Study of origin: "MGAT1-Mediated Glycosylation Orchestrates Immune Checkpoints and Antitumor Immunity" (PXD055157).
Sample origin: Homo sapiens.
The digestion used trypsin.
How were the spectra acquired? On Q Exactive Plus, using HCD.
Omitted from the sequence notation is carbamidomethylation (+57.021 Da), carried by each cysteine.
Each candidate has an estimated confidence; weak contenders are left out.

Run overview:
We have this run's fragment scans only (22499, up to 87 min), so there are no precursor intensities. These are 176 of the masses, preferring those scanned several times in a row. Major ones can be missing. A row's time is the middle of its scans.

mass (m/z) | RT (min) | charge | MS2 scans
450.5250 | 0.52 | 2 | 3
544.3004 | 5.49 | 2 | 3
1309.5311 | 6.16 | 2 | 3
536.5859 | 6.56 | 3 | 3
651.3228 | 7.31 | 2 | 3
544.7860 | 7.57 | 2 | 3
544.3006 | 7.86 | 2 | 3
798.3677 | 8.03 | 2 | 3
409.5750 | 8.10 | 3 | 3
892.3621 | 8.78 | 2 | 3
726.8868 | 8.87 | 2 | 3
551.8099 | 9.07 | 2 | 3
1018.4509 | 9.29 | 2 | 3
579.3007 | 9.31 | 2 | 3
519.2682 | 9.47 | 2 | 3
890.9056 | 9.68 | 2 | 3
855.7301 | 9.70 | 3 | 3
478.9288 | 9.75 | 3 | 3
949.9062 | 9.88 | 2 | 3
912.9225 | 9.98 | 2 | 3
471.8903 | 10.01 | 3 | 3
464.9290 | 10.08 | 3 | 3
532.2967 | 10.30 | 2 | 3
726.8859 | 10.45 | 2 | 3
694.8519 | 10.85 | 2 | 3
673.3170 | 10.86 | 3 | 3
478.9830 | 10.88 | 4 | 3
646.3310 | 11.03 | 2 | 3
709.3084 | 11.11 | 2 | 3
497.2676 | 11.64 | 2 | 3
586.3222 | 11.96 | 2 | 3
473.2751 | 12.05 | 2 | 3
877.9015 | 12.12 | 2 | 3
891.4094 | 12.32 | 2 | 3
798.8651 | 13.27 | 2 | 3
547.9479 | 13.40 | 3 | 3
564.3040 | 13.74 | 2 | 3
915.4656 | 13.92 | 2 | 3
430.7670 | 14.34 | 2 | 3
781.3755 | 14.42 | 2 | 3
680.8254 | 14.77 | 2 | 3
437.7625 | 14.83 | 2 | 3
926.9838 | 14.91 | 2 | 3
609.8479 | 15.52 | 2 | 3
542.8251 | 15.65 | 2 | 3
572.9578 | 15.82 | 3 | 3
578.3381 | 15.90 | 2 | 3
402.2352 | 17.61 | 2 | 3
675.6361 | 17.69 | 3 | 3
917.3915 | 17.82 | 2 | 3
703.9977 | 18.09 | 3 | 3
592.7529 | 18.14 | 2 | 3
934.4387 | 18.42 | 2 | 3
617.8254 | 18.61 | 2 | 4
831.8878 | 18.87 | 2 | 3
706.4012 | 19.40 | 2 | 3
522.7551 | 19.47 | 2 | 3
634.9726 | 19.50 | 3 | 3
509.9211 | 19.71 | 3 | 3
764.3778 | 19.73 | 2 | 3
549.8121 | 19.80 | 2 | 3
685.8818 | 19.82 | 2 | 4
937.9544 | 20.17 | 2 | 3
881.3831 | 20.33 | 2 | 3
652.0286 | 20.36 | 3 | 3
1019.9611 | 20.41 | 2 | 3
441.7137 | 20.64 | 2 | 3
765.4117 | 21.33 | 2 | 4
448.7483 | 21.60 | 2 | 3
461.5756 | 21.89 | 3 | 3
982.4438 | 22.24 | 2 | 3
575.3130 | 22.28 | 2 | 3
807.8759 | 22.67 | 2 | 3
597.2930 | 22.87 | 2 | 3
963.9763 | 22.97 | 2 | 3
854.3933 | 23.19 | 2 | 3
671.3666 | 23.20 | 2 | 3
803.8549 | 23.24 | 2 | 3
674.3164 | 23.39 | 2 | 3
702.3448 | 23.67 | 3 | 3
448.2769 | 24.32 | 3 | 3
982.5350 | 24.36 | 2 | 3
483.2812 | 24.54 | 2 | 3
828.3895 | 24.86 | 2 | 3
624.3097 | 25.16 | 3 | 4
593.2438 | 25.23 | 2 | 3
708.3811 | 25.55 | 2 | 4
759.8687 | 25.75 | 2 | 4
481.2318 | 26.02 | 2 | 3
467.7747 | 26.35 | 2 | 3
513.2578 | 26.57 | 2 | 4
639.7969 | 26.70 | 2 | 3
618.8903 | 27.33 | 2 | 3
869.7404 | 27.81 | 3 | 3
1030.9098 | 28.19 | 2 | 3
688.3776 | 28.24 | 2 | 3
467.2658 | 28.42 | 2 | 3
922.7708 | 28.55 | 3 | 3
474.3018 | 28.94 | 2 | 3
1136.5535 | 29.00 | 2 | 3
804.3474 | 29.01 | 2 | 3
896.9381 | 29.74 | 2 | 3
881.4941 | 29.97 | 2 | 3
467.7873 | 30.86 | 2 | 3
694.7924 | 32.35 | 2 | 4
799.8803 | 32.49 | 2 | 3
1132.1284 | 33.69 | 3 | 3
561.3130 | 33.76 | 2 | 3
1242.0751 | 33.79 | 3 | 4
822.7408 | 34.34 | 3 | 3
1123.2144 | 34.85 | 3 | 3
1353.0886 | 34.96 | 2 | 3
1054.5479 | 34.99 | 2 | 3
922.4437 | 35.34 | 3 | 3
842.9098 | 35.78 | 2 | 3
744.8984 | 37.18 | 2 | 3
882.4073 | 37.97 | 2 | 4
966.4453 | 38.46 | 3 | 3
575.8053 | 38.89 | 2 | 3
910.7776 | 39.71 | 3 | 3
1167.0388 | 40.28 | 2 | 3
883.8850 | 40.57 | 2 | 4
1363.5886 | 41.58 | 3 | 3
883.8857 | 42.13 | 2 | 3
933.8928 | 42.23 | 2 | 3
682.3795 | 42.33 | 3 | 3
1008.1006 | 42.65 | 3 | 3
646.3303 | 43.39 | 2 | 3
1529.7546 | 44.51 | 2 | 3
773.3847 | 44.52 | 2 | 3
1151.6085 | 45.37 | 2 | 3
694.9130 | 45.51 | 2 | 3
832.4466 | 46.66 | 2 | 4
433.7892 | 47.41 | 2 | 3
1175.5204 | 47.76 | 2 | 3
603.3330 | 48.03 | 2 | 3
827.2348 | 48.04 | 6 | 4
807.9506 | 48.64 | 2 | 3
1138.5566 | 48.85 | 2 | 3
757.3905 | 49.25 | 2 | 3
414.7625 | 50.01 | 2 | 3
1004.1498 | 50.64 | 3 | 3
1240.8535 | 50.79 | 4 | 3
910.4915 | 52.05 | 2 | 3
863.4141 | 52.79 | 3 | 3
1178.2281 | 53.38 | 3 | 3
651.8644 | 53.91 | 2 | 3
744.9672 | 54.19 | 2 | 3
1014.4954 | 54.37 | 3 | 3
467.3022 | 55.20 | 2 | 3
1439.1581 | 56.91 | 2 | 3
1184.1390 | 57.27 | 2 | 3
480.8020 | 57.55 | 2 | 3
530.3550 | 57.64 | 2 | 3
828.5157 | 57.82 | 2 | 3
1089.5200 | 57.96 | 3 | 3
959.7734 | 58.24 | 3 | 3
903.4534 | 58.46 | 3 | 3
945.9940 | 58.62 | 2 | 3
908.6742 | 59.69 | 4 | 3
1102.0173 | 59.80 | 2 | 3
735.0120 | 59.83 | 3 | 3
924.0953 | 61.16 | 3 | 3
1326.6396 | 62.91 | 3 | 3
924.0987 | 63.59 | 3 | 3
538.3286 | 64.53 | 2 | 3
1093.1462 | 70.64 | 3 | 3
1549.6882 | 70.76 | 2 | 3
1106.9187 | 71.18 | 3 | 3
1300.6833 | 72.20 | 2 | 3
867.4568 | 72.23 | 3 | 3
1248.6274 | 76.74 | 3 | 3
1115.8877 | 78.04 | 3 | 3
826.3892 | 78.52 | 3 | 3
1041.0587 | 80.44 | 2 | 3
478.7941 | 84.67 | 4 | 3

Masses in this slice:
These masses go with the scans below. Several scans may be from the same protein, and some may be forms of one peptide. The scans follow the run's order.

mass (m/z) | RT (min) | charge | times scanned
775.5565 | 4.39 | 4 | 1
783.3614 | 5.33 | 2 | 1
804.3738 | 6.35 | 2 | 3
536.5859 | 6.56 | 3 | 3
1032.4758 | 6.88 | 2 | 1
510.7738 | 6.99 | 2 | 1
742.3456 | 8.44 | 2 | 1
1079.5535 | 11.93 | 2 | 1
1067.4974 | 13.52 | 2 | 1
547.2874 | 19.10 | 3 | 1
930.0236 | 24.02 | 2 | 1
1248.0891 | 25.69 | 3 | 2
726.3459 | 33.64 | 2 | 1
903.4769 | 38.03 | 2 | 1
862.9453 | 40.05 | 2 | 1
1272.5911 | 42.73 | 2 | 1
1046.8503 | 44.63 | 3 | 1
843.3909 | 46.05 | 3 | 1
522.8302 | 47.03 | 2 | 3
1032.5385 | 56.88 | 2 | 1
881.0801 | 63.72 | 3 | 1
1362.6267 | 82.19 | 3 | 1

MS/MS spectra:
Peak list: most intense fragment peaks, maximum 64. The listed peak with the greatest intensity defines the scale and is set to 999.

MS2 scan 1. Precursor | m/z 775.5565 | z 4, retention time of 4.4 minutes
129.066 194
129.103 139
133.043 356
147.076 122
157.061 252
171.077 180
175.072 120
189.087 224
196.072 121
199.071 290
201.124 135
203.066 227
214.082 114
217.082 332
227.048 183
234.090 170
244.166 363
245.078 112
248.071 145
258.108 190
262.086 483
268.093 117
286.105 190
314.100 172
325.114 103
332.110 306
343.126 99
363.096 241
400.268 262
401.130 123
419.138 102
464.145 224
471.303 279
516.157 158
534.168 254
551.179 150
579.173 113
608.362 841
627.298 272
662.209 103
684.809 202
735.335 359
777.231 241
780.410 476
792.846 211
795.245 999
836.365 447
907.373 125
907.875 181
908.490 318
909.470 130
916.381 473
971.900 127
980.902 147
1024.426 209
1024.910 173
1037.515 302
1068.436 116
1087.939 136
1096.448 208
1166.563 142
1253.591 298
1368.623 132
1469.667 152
Ions assigned: 244.166 [y2], 400.268 [y3], 471.303 [y4], 608.362 [y5], 780.410 [y7], 1037.515 [y9], 1166.563 [y10], 1253.591 [y11], 627.298 [y11^2+], 1368.623 [y12], 684.809 [y12^2+], 1469.667 [y13], 735.335 [y13^2+], 792.846 [y14^2+], 836.365 [y15^2+], 916.381 [y16^2+], 980.902 [y17^2+], 1024.426 [y18^2+], 1096.448 [y20^2+], 262.086 [b2], 464.145 [b4], 551.179 [b5], 795.245 [b7], 129.103 [y1-H2O], 907.373 [y16-H2O^2+], 907.875 [y16-NH3^2+], 971.900 [y17-H2O^2+], 1087.939 [y20-NH3^2+], 662.209 [b6-H2O], 777.231 [b7-H2O], 234.090 [a2], 147.076 [int(SS-CO)], 157.061 [int(SS-H2O)], 175.072 [int(SS)], 189.087 [int(SE-CO)], 199.071 [int(SE-H2O)], 203.066 [int(SD)], 217.082 [int(SE)], 245.078 [int(ED)], 248.071 [int(CS)], 258.108 [int(EQ)], 314.100 [int(DSE-H2O)], 332.110 [int(DSE)], 363.096 [int(CSD)], 133.043 [immonium C(cam)]
Ranking:
1. TCSDSEDIGSSECSDTDSEEQGDHARPK	99%

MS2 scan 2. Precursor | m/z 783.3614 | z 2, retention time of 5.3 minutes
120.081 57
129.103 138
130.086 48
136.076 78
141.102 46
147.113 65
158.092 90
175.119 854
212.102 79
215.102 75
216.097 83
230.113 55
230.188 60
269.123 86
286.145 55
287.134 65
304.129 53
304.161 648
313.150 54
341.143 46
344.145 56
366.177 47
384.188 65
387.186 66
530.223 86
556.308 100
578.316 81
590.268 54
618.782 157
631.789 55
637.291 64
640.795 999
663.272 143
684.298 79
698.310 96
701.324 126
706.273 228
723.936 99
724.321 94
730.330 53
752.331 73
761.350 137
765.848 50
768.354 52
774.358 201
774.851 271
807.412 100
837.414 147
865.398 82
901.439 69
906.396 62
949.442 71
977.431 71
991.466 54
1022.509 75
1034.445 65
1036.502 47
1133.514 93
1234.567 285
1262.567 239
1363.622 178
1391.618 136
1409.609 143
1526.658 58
Ions assigned: 175.119 [y1], 304.161 [y2], 1034.445 [b10], 1133.514 [b11], 1262.567 [b12], 631.789 [b12^2+], 1391.618 [b13], 158.092 [y1-NH3], 287.134 [y2-NH3], 701.324 [y6-NH3], 1234.567 [a12], 774.358 [precursor-H2O^2+], 774.851 [precursor-NH3^2+], 120.081 [immonium F]
Ranking:
1. ADKEAAFDDAVEER	90%

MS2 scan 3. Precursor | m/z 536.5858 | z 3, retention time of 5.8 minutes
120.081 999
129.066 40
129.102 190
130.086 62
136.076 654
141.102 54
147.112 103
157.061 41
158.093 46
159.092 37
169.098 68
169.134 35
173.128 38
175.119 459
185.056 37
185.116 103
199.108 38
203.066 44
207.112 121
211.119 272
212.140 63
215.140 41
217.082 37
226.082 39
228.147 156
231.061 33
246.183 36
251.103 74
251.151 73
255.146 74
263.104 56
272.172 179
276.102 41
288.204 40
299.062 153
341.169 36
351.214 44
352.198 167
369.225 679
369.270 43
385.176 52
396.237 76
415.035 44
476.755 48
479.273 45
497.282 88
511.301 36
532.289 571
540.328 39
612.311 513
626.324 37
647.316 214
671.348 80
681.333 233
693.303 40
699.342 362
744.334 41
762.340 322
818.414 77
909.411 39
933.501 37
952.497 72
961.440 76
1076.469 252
Ions assigned: 175.119 [y1], 272.172 [y2], 369.225 [y3], 185.116 [y3^2+], 532.289 [y4], 647.316 [y5], 762.340 [y6], 909.411 [y7], 228.147 [b2], 396.237 [b4], 497.282 [b5], 612.311 [b6], 699.342 [b7], 961.440 [b9], 1076.469 [b10], 158.093 [y1-NH3], 255.146 [y2-NH3], 351.214 [y3-H2O], 352.198 [y3-NH3], 744.334 [y6-H2O], 211.119 [b2-NH3], 479.273 [b5-H2O], 681.333 [b7-H2O], 341.169 [b7-H2O^2+], 671.348 [a7], 141.102 [int(PA-CO)], 169.098 [int(PA)], 185.056 [int(DS-H2O)], 203.066 [int(DS)], 217.082 [int(TD)], 231.061 [int(DD)], 263.104 [int(FD)], 385.176 [int(PATD)], 120.081 [immonium F], 136.076 [immonium Y]
Ranking:
1. ARPATDSFDDYPPR	99%

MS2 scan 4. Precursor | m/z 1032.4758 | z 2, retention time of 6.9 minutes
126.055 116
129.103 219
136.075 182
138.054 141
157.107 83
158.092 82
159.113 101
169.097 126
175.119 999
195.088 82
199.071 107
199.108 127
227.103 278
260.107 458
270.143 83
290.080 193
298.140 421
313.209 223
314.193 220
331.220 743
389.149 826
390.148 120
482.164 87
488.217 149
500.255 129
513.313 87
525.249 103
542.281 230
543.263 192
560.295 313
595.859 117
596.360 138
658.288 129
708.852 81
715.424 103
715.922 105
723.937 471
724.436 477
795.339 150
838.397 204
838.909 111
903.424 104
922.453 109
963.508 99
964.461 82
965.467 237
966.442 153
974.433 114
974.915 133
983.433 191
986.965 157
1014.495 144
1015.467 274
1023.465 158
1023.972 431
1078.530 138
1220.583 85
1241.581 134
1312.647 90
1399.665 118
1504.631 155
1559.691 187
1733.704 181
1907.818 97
Ions assigned: 175.119 [y1], 331.220 [y2], 560.295 [y4], 708.852 [y12^2+], 838.397 [y14^2+], 260.107 [b2], 389.149 [b3], 488.217 [b4], 157.107 [y1-H2O], 158.092 [y1-NH3], 313.209 [y2-H2O], 314.193 [y2-NH3], 542.281 [y4-H2O], 543.263 [y4-NH3], 658.288 [y5-NH3], 964.461 [y8-H2O], 1078.530 [y9-NH3], 1312.647 [y11-NH3], 1399.665 [y12-NH3], 1559.691 [y13-NH3], 974.433 [y16-NH3^2+], 1023.465 [precursor-H2O^2+], 290.080 [int(CE)], 482.164 [int(HDND)], 136.075 [immonium Y]
Ranking:
1. VCEVCSAYLGLHDNDRR	90%

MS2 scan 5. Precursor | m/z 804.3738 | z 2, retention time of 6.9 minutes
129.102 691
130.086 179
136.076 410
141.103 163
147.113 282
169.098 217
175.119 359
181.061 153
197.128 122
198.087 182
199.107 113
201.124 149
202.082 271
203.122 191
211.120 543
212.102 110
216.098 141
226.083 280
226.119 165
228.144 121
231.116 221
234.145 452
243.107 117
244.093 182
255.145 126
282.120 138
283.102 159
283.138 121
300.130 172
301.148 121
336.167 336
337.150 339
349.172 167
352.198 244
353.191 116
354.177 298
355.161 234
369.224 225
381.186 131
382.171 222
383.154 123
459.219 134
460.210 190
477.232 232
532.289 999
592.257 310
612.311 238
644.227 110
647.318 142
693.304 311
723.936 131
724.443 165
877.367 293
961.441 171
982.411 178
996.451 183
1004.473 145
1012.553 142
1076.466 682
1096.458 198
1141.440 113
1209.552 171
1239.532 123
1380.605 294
The same neutral mass as scan 3, in a different charge state. Recurring here: that scan's b2, b6, b9, b10, y1, y3, y4 and y5.
Ions assigned: 175.119 [y1], 369.224 [y3], 532.289 [y4], 647.318 [y5], 996.451 [y8], 1380.605 [y12], 228.144 [b2], 612.311 [b6], 961.441 [b9], 1076.466 [b10], 1239.532 [b11], 255.145 [y2-NH3], 352.198 [y3-NH3], 211.120 [b2-NH3], 136.076 [immonium Y]
Ranking:
1. ARPATDSFDDYPPR	90%

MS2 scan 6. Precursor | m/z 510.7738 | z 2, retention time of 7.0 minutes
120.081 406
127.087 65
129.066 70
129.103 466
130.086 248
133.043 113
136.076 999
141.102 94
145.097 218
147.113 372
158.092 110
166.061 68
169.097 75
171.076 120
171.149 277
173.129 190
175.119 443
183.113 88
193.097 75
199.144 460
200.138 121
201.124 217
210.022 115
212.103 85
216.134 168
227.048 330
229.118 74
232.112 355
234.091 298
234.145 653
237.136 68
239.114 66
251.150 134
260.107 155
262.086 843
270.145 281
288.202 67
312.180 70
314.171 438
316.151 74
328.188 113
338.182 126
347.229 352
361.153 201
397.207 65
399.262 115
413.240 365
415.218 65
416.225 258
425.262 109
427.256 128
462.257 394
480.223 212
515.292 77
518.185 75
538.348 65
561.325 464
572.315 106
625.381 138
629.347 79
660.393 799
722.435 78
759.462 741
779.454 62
Ions assigned: 147.113 [y1], 234.145 [y2], 347.229 [y3], 462.257 [y4], 561.325 [y5], 660.393 [y6], 759.462 [y7], 262.086 [b2], 361.153 [b3], 129.103 [y1-H2O], 130.086 [y1-NH3], 216.134 [y2-H2O], 234.091 [a2], 314.171 [int(VVD)], 316.151 [int(DIS)], 328.188 [int(VDI)], 413.240 [int(VVVD)], 415.218 [int(VDIS)], 427.256 [int(VVDI)], 133.043 [immonium C(cam)]
Ranking:
1. TCVVVDISK	99%

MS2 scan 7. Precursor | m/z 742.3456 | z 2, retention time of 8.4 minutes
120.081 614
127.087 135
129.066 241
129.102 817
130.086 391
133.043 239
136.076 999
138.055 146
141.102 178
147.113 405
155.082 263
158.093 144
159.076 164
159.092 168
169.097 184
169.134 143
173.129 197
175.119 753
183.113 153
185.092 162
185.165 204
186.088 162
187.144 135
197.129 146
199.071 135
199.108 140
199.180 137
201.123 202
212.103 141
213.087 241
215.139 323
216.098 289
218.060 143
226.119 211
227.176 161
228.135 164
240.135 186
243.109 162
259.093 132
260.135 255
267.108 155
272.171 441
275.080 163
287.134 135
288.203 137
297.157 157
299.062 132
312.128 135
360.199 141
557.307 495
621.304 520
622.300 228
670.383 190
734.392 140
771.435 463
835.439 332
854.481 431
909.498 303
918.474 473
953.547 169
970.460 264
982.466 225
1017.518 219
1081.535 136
Ions assigned: 175.119 [y1], 288.203 [y2], 621.304 [y5], 734.392 [y6], 835.439 [y7], 982.466 [y8], 1081.535 [y9], 129.066 [b2], 186.088 [b3], 243.109 [b4], 557.307 [y5-CH4SO], 771.435 [y7-CH4SO], 918.474 [y8-CH4SO], 158.093 [a3], 133.043 [immonium C(cam)]
Ranking:
1. AGGGCVM(+15.99)TIGEM(+15.99)LR	99%

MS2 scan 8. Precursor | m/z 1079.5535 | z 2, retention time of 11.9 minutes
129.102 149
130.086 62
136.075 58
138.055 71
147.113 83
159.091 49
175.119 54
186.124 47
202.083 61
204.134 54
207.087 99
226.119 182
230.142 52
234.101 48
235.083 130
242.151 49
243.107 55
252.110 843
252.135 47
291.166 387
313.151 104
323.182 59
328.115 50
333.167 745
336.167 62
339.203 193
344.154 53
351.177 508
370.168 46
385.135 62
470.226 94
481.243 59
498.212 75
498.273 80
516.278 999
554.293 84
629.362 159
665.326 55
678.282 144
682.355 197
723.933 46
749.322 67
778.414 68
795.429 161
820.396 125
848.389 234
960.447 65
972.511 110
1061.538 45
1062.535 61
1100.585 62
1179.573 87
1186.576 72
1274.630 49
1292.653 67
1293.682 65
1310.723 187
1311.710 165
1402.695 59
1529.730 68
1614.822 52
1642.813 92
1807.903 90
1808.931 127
Ions assigned: 147.113 [y1], 204.134 [y2], 291.166 [y3], 516.278 [y5], 629.362 [y6], 972.511 [y9], 1310.723 [y12], 1807.903 [y17], 252.110 [b2], 351.177 [b3], 678.282 [b6], 848.389 [b8], 1186.576 [b11], 1529.730 [b14], 1642.813 [b15], 129.102 [y1-H2O], 130.086 [y1-NH3], 186.124 [y2-H2O], 498.273 [y5-H2O], 1293.682 [y12-NH3], 234.101 [b2-H2O], 235.083 [b2-NH3], 333.167 [b3-H2O], 323.182 [a3], 820.396 [a8], 1614.822 [a15], 226.119 [int(PQ)], 242.151 [int(LQ)], 313.151 [int(PQS)], 328.115 [int(PDD)], 339.203 [int(PLQ)], 344.154 [int(QSQ)], 385.135 [int(PDDG)], 554.293 [int(PLQSQ)], 682.355 [int(PLQSQQ)]
Ranking:
1. HNVPDDGLPLQSQQLPQSGK	99%

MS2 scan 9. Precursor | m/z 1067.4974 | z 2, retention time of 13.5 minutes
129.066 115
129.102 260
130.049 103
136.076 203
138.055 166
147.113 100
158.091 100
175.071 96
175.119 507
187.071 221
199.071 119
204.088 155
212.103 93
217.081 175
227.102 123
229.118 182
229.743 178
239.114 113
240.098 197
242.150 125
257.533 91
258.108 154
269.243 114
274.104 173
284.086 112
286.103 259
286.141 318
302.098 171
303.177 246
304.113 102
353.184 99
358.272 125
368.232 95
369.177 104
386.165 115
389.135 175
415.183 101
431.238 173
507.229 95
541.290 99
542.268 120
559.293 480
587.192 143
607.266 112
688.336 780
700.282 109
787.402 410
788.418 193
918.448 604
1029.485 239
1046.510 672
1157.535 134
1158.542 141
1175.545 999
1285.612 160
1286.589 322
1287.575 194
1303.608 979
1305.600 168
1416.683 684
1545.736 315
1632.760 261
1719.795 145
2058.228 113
Ions assigned: 175.119 [y1], 303.177 [y2], 431.238 [y3], 559.293 [y4], 688.336 [y5], 787.402 [y6], 918.448 [y7], 1046.510 [y8], 1175.545 [y9], 1303.608 [y10], 1416.683 [y11], 1545.736 [y12], 1632.760 [y13], 1719.795 [y14], 229.118 [b2], 286.141 [b3], 415.183 [b4], 158.091 [y1-NH3], 542.268 [y4-NH3], 1029.485 [y8-NH3], 1157.535 [y9-H2O], 1285.612 [y10-H2O], 1286.589 [y10-NH3], 700.282 [b7-H2O], 175.071 [int(SS)], 187.071 [int(GE)], 199.071 [int(ES-H2O)], 217.081 [int(ES)], 240.098 [int(QE-H2O)], 242.150 [int(LQ)], 258.108 [int(QE)], 274.104 [int(GES)], 284.086 [int(DGE-H2O)], 286.103 [int(ESS-H2O)], 302.098 [int(DGE)], 304.113 [int(ESS)], 386.165 [int(QEQ)], 1158.542 [y9-H2O isotope]
Ranking:
1. LDGESSELQEQMVEQQQR	99%

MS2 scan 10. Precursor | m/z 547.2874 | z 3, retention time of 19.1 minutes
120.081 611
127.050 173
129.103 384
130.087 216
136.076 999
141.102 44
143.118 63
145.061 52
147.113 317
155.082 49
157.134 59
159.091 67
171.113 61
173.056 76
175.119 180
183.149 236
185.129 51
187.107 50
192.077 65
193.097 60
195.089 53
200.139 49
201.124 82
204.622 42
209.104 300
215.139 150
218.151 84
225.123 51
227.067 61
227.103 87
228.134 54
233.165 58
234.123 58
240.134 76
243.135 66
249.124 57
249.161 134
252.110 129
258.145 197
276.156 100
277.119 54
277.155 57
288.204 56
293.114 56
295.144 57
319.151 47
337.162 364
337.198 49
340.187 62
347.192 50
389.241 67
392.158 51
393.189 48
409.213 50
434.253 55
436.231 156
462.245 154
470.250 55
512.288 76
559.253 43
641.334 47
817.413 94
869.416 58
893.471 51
Ions assigned: 147.113 [y1], 276.156 [y2], 389.241 [y3], 893.471 [y7], 173.056 [b2], 129.103 [y1-H2O], 130.087 [y1-NH3], 258.145 [y2-H2O], 145.061 [a2], 228.134 [int(IGG)], 252.110 [int(GGH)], 392.158 [int(NNY)], 462.245 [int(PIGGH)], 136.076 [immonium Y]
Ranking:
1. GDPIGGHINNYLLEK	90%

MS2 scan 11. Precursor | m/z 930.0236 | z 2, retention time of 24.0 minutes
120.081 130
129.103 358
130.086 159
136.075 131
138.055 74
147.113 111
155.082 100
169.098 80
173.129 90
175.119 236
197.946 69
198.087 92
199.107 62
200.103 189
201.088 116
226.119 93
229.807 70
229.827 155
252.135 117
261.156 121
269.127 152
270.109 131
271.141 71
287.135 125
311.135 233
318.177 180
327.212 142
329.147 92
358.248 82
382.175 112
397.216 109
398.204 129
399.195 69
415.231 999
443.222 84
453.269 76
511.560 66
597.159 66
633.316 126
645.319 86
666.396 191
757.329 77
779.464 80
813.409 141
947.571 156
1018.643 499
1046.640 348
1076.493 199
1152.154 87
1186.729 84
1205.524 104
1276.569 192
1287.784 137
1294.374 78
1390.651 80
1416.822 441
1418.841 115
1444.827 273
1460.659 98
Ions assigned: 147.113 [y1], 261.156 [y2], 318.177 [y3], 415.231 [y4], 645.319 [y6], 813.409 [y8], 327.212 [b3], 666.396 [b6], 779.464 [b7], 947.571 [b9], 1046.640 [b10], 1444.827 [b14], 129.103 [y1-H2O], 130.086 [y1-NH3], 398.204 [y4-NH3], 1018.643 [a10], 1416.822 [a14], 269.127 [int(PGN)], 453.269 [int(PLEL)]
Ranking:
1. GLRPLELPAVPATEPGNK	99%
Looks chimeric with: EAQAALAEAQEDLESER [z=2] - 175.119 [y1], 201.088 [b2], 329.147 [b3], 1076.493 [y9], 1205.524 [y10], 1276.569 [y11]

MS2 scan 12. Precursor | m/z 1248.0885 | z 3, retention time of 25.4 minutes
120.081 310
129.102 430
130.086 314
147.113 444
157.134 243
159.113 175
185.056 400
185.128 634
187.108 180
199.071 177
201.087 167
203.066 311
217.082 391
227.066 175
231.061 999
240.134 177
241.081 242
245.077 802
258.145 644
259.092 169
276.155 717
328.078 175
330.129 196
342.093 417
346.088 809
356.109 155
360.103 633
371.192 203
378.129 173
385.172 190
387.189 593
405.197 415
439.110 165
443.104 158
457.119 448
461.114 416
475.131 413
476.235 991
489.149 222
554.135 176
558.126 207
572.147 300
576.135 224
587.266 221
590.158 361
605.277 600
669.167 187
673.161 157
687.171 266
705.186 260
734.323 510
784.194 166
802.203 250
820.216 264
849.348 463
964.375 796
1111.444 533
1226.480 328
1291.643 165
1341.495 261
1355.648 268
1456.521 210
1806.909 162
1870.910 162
Ions assigned: no ion series assigned
Ranking: unknown

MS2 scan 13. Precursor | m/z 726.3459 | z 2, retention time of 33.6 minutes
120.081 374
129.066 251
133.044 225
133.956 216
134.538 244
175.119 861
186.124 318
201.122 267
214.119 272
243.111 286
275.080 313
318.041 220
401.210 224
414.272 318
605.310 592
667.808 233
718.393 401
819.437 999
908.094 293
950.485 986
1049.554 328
Against scan 7, this peptide measures about 32.00 Da lighter. Shared peaks include scan 7's b2, b4 and y1. Moved by the same mass: scan 7's y8 to 950.485, y9 to 1049.554.
Ions assigned: 175.119 [y1], 605.310 [y5], 718.393 [y6], 819.437 [y7], 950.485 [y8], 1049.554 [y9], 129.066 [b2], 243.111 [b4], 275.080 [int(GGC)], 133.044 [immonium C(cam)]
Ranking:
1. AGGGCVMTIGEMLR	99%

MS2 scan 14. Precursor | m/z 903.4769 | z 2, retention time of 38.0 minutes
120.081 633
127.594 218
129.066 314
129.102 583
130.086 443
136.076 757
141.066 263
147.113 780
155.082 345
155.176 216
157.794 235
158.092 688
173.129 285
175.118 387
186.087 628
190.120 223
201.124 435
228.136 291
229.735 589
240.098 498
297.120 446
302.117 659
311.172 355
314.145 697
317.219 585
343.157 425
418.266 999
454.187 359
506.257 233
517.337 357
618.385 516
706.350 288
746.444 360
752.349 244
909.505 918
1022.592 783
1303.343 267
Ions assigned: 147.113 [y1], 317.219 [y3], 418.266 [y4], 517.337 [y5], 618.385 [y6], 746.444 [y7], 909.505 [y8], 1022.592 [y9], 186.087 [b2], 314.145 [b3], 129.102 [y1-H2O], 130.086 [y1-NH3], 297.120 [b3-NH3], 158.092 [a2], 173.129 [int(TV-CO)], 201.124 [int(TV)], 228.136 [int(NI)], 136.076 [immonium Y]
Ranking:
1. NAQQDNILYQTVTGLK	99%

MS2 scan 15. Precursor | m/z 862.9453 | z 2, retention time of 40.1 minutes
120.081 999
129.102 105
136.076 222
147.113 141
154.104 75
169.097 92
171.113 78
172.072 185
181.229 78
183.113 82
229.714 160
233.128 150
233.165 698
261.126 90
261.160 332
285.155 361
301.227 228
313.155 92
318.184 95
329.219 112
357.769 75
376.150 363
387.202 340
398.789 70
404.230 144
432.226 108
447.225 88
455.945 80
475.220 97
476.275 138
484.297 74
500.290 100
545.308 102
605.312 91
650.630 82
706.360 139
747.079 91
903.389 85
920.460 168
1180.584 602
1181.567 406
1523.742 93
Ions assigned: 147.113 [y1], 476.275 [y4], 605.312 [y5], 706.360 [y6], 1180.584 [y10], 261.160 [b2], 318.184 [b3], 432.226 [b4], 545.308 [b5], 920.460 [b8], 129.102 [y1-H2O], 329.219 [y3-H2O], 233.165 [a2], 404.230 [a4], 171.113 [int(LG)], 172.072 [int(GN)], 233.128 [int(PY-CO)], 261.126 [int(PY)], 285.155 [int(LGN)], 376.150 [int(PYD)], 475.220 [int(PYDV)], 120.081 [immonium F], 136.076 [immonium Y]
Ranking:
1. FLGNLPYDVTEESIK	99%

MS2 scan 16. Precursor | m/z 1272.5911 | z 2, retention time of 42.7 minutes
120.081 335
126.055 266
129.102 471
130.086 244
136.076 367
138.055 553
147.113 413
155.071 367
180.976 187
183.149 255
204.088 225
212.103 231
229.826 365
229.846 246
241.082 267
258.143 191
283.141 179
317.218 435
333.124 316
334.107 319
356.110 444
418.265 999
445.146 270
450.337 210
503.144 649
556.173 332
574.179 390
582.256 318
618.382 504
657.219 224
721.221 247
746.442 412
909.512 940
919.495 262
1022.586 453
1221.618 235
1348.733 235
Relative to scan 14, this peptide measures about 738.23 Da heavier. The peaks in common include that scan's y1, y3, y4, y6, y7, y8 and y9.
Ions assigned: 147.113 [y1], 317.218 [y3], 418.265 [y4], 618.382 [y6], 746.442 [y7], 909.512 [y8], 1022.586 [y9], 129.102 [y1-H2O], 130.086 [y1-NH3], 241.082 [b2-H2O], 356.110 [b3-H2O], 503.144 [b4-H2O], 574.179 [b5-H2O], 721.221 [b6-H2O], 258.143 [int(VTG)], 333.124 [int(AM(+15.99)N)], 334.107 [int(DM(+15.99)A)], 136.076 [immonium Y]
Ranking:
1. EEDM(+15.99)AM(+15.99)NAQQDNILYQTVTGLK	90%

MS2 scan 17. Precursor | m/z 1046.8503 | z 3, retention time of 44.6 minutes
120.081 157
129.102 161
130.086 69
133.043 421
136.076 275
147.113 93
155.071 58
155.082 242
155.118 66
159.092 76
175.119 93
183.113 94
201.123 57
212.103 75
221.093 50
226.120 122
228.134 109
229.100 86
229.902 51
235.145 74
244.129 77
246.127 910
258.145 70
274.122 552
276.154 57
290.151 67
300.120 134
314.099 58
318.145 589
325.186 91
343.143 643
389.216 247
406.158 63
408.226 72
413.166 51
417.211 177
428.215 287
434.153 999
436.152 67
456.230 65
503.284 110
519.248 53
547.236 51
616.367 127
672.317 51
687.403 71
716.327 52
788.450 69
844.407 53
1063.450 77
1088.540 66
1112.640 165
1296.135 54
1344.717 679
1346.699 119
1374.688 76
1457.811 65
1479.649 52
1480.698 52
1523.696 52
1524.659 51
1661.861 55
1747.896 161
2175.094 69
Ions assigned: no ion series assigned
Ranking: none found

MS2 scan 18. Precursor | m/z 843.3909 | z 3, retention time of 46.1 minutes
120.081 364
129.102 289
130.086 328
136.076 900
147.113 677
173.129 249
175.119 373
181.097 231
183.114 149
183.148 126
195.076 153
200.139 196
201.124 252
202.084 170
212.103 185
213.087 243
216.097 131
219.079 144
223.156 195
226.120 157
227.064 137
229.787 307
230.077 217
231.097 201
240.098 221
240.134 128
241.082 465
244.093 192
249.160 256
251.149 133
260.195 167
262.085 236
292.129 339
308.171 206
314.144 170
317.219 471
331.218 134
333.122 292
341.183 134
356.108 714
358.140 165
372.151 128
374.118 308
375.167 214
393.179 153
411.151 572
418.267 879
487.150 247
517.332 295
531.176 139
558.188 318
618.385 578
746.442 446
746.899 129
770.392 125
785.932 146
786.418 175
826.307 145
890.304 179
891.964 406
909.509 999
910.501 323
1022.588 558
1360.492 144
Relative to scan 16, the neutral mass is about 16.02 Da lighter. Shared peaks include that scan's y1, y3, y4, y6, y7, y8 and y9.
Ions assigned: 147.113 [y1], 260.195 [y2], 317.219 [y3], 418.267 [y4], 517.332 [y5], 618.385 [y6], 746.442 [y7], 909.509 [y8], 1022.588 [y9], 746.899 [y13^2+], 374.118 [b3], 129.102 [y1-H2O], 130.086 [y1-NH3], 201.124 [y4-NH3^2+], 241.082 [b2-H2O], 356.108 [b3-H2O], 487.150 [b4-H2O], 558.188 [b5-H2O], 890.304 [b8-H2O], 231.097 [a2], 202.084 [int(DN-CO)], 216.097 [int(QD-CO)], 219.079 [int(AM(+15.99))], 230.077 [int(DN)], 244.093 [int(QD)], 262.085 [int(M(+15.99)N)], 292.129 [int(YQ)], 314.144 [int(NAQ)], 333.122 [int(AM(+15.99)N)], 372.151 [int(QQD)], 375.167 [int(YQT-H2O)], 393.179 [int(YQT)], 136.076 [immonium Y]
Ranking:
1. EEDMAM(+15.99)NAQQDNILYQTVTGLK	99%

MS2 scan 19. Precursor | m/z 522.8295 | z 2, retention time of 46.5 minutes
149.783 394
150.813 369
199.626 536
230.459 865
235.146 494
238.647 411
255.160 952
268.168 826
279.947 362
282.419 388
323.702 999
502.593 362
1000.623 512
Ions assigned: no ion series assigned
Ranking: no reliable match

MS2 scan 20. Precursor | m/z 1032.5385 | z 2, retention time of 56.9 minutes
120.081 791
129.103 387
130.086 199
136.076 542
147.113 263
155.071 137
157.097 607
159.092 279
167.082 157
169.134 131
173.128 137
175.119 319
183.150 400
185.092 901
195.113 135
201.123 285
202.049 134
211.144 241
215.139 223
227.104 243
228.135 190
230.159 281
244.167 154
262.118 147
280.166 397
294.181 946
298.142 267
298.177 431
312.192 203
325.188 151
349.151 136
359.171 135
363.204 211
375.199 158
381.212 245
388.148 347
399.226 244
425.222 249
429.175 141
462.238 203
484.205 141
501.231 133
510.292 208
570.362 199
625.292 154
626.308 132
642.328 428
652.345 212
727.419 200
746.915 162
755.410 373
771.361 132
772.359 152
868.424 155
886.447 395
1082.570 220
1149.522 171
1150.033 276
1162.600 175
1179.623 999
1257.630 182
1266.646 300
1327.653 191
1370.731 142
Ions assigned: 147.113 [y1], 294.181 [y2], 425.222 [y3], 652.345 [y5], 886.447 [y7], 1082.570 [y9], 1179.623 [y10], 1266.646 [y11], 185.092 [b2], 298.177 [b3], 399.226 [b4], 129.103 [y1-H2O], 130.086 [y1-NH3], 1162.600 [y10-NH3], 167.082 [b2-H2O], 280.166 [b3-H2O], 381.212 [b4-H2O], 157.097 [a2], 173.128 [int(LS-CO)], 183.150 [int(PI-CO)], 195.113 [int(PP)], 201.123 [int(LS)], 211.144 [int(PI)], 215.139 [int(IT)], 228.135 [int(NL)], 262.118 [int(FN)], 312.192 [int(PIT)], 349.151 [int(SFN)], 375.199 [int(FNL)], 388.148 [int(TGND)], 462.238 [int(SFNL)], 642.328 [int(PPVSFN)], 120.081 [immonium F]
Ranking:
1. SPITGNDLSPPVSFNLMFK	90%

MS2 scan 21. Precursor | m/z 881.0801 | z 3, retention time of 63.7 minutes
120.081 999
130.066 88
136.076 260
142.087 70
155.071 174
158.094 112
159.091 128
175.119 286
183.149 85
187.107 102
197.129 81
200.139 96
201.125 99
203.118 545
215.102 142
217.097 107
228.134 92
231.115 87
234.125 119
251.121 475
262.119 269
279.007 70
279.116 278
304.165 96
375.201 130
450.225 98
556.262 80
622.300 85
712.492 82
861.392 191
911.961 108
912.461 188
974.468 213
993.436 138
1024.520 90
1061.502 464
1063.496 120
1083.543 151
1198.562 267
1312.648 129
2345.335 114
Ions assigned: 175.119 [y1], 304.165 [y2], 861.392 [y6], 974.468 [y7], 1061.502 [y8], 1198.562 [y9], 279.116 [b2], 158.094 [y1-NH3], 251.121 [a2], 200.139 [int(NI-CO)], 201.125 [int(SL)], 228.134 [int(NI)], 234.125 [int(FN-CO)], 262.119 [int(FN)], 375.201 [int(FNI)], 120.081 [immonium F], 159.091 [immonium W]
Ranking:
1. FMFNIADGGFTELHSLWQNEER	90%

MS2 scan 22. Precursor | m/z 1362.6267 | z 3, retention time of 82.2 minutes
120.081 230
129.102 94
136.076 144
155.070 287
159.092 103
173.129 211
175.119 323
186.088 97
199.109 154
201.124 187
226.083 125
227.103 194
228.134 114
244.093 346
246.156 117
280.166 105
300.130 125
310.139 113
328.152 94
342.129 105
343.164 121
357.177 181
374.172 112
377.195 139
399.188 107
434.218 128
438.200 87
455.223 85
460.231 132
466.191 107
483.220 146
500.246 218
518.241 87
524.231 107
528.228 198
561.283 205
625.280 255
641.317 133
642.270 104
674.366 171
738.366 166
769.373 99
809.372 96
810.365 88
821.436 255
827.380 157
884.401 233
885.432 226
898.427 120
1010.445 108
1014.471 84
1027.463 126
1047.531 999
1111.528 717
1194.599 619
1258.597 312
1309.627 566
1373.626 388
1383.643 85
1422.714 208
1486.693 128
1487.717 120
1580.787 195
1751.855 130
Ions assigned: 175.119 [y1], 246.156 [y2], 377.195 [y3], 524.231 [y4], 625.280 [y5], 738.366 [y6], 885.432 [y7], 1014.471 [y8], 1111.528 [y9], 1258.597 [y10], 1373.626 [y11], 1486.693 [y12], 201.124 [b2], 500.246 [b5], 898.427 [b9], 1027.463 [b10], 1383.643 [b13], 460.231 [y4-CH4SO], 561.283 [y5-CH4SO], 674.366 [y6-CH4SO], 821.436 [y7-CH4SO], 434.218 [y7-H2O^2+], 1047.531 [y9-CH4SO], 1194.599 [y10-CH4SO], 1309.627 [y11-CH4SO], 1422.714 [y12-CH4SO], 1580.787 [y14-CH4SO], 1751.855 [y16-CH4SO], 483.220 [b5-NH3], 809.372 [b8-H2O], 810.365 [b8-NH3], 1010.445 [b10-NH3], 173.129 [a2], 244.093 [int(ADG)], 300.130 [int(GQN)], 310.139 [int(PTE-H2O)], 328.152 [int(PTE)], 343.164 [int(NEV)], 357.177 [int(LQD)], 374.172 [int(FPE)], 399.188 [int(PTEA)], 528.228 [int(PTEAE)], 641.317 [int(PTEAEL)], 120.081 [immonium F]
Ranking:
1. SLGQNPTEAELQDMINEVDADGNGTIDFPEFLTM(+15.99)MAR	90%
2. SLGQNPTEAELQDMINEVDADGNGTIDFPEFLTMM(+15.99)AR	5%

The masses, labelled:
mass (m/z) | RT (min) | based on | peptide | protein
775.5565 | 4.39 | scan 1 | TCSDSEDIGSSECSDTDSEEQGDHARPK | RIOK1
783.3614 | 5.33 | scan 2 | ADKEAAFDDAVEER | RBBP4
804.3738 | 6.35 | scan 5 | ARPATDSFDDYPPR | EIF4B
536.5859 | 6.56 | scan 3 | ARPATDSFDDYPPR | EIF4B
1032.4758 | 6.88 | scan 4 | VCEVCSAYLGLHDNDRR | LUC7L2 (or a close relative)
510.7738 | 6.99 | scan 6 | TCVVVDISK | -
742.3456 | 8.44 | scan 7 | AGGGCVM(+15.99)TIGEM(+15.99)LR | PRPF38B
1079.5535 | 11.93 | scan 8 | HNVPDDGLPLQSQQLPQSGK | TFIP11
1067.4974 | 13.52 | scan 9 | LDGESSELQEQMVEQQQR | MYH14
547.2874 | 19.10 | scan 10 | GDPIGGHINNYLLEK | MYO1D
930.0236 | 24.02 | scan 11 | GLRPLELPAVPATEPGNK | SPINDOC
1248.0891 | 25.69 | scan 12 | unknown | -
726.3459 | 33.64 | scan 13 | AGGGCVMTIGEMLR | PRPF38B
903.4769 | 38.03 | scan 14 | NAQQDNILYQTVTGLK | RIOK1
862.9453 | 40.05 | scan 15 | FLGNLPYDVTEESIK | EIF4B
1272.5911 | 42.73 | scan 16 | EEDM(+15.99)AM(+15.99)NAQQDNILYQTVTGLK | RIOK1
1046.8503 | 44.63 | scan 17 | unknown | -
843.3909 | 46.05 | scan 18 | EEDMAM(+15.99)NAQQDNILYQTVTGLK | RIOK1
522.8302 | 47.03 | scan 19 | unknown | -
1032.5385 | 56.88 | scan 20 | SPITGNDLSPPVSFNLMFK | GARS1
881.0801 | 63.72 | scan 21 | FMFNIADGGFTELHSLWQNEER | CHD4
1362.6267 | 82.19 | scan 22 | SLGQNPTEAELQDMINEVDADGNGTIDFPEFLTM(+15.99)MAR (site uncertain) | CALM1

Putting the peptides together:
- Scans 1, 14, 16 and 18: 3 peptides of Serine/threonine-protein kinase RIO1 (RIOK1, Q9BRS2). These scans cover residues 452-473 and 494-521 of its 568 residues.
- Scans 3, 5 and 15: 2 peptides of Eukaryotic translation initiation factor 4B (EIF4B, P23588). These scans cover residues 99-113 and 201-214 of its 611 residues.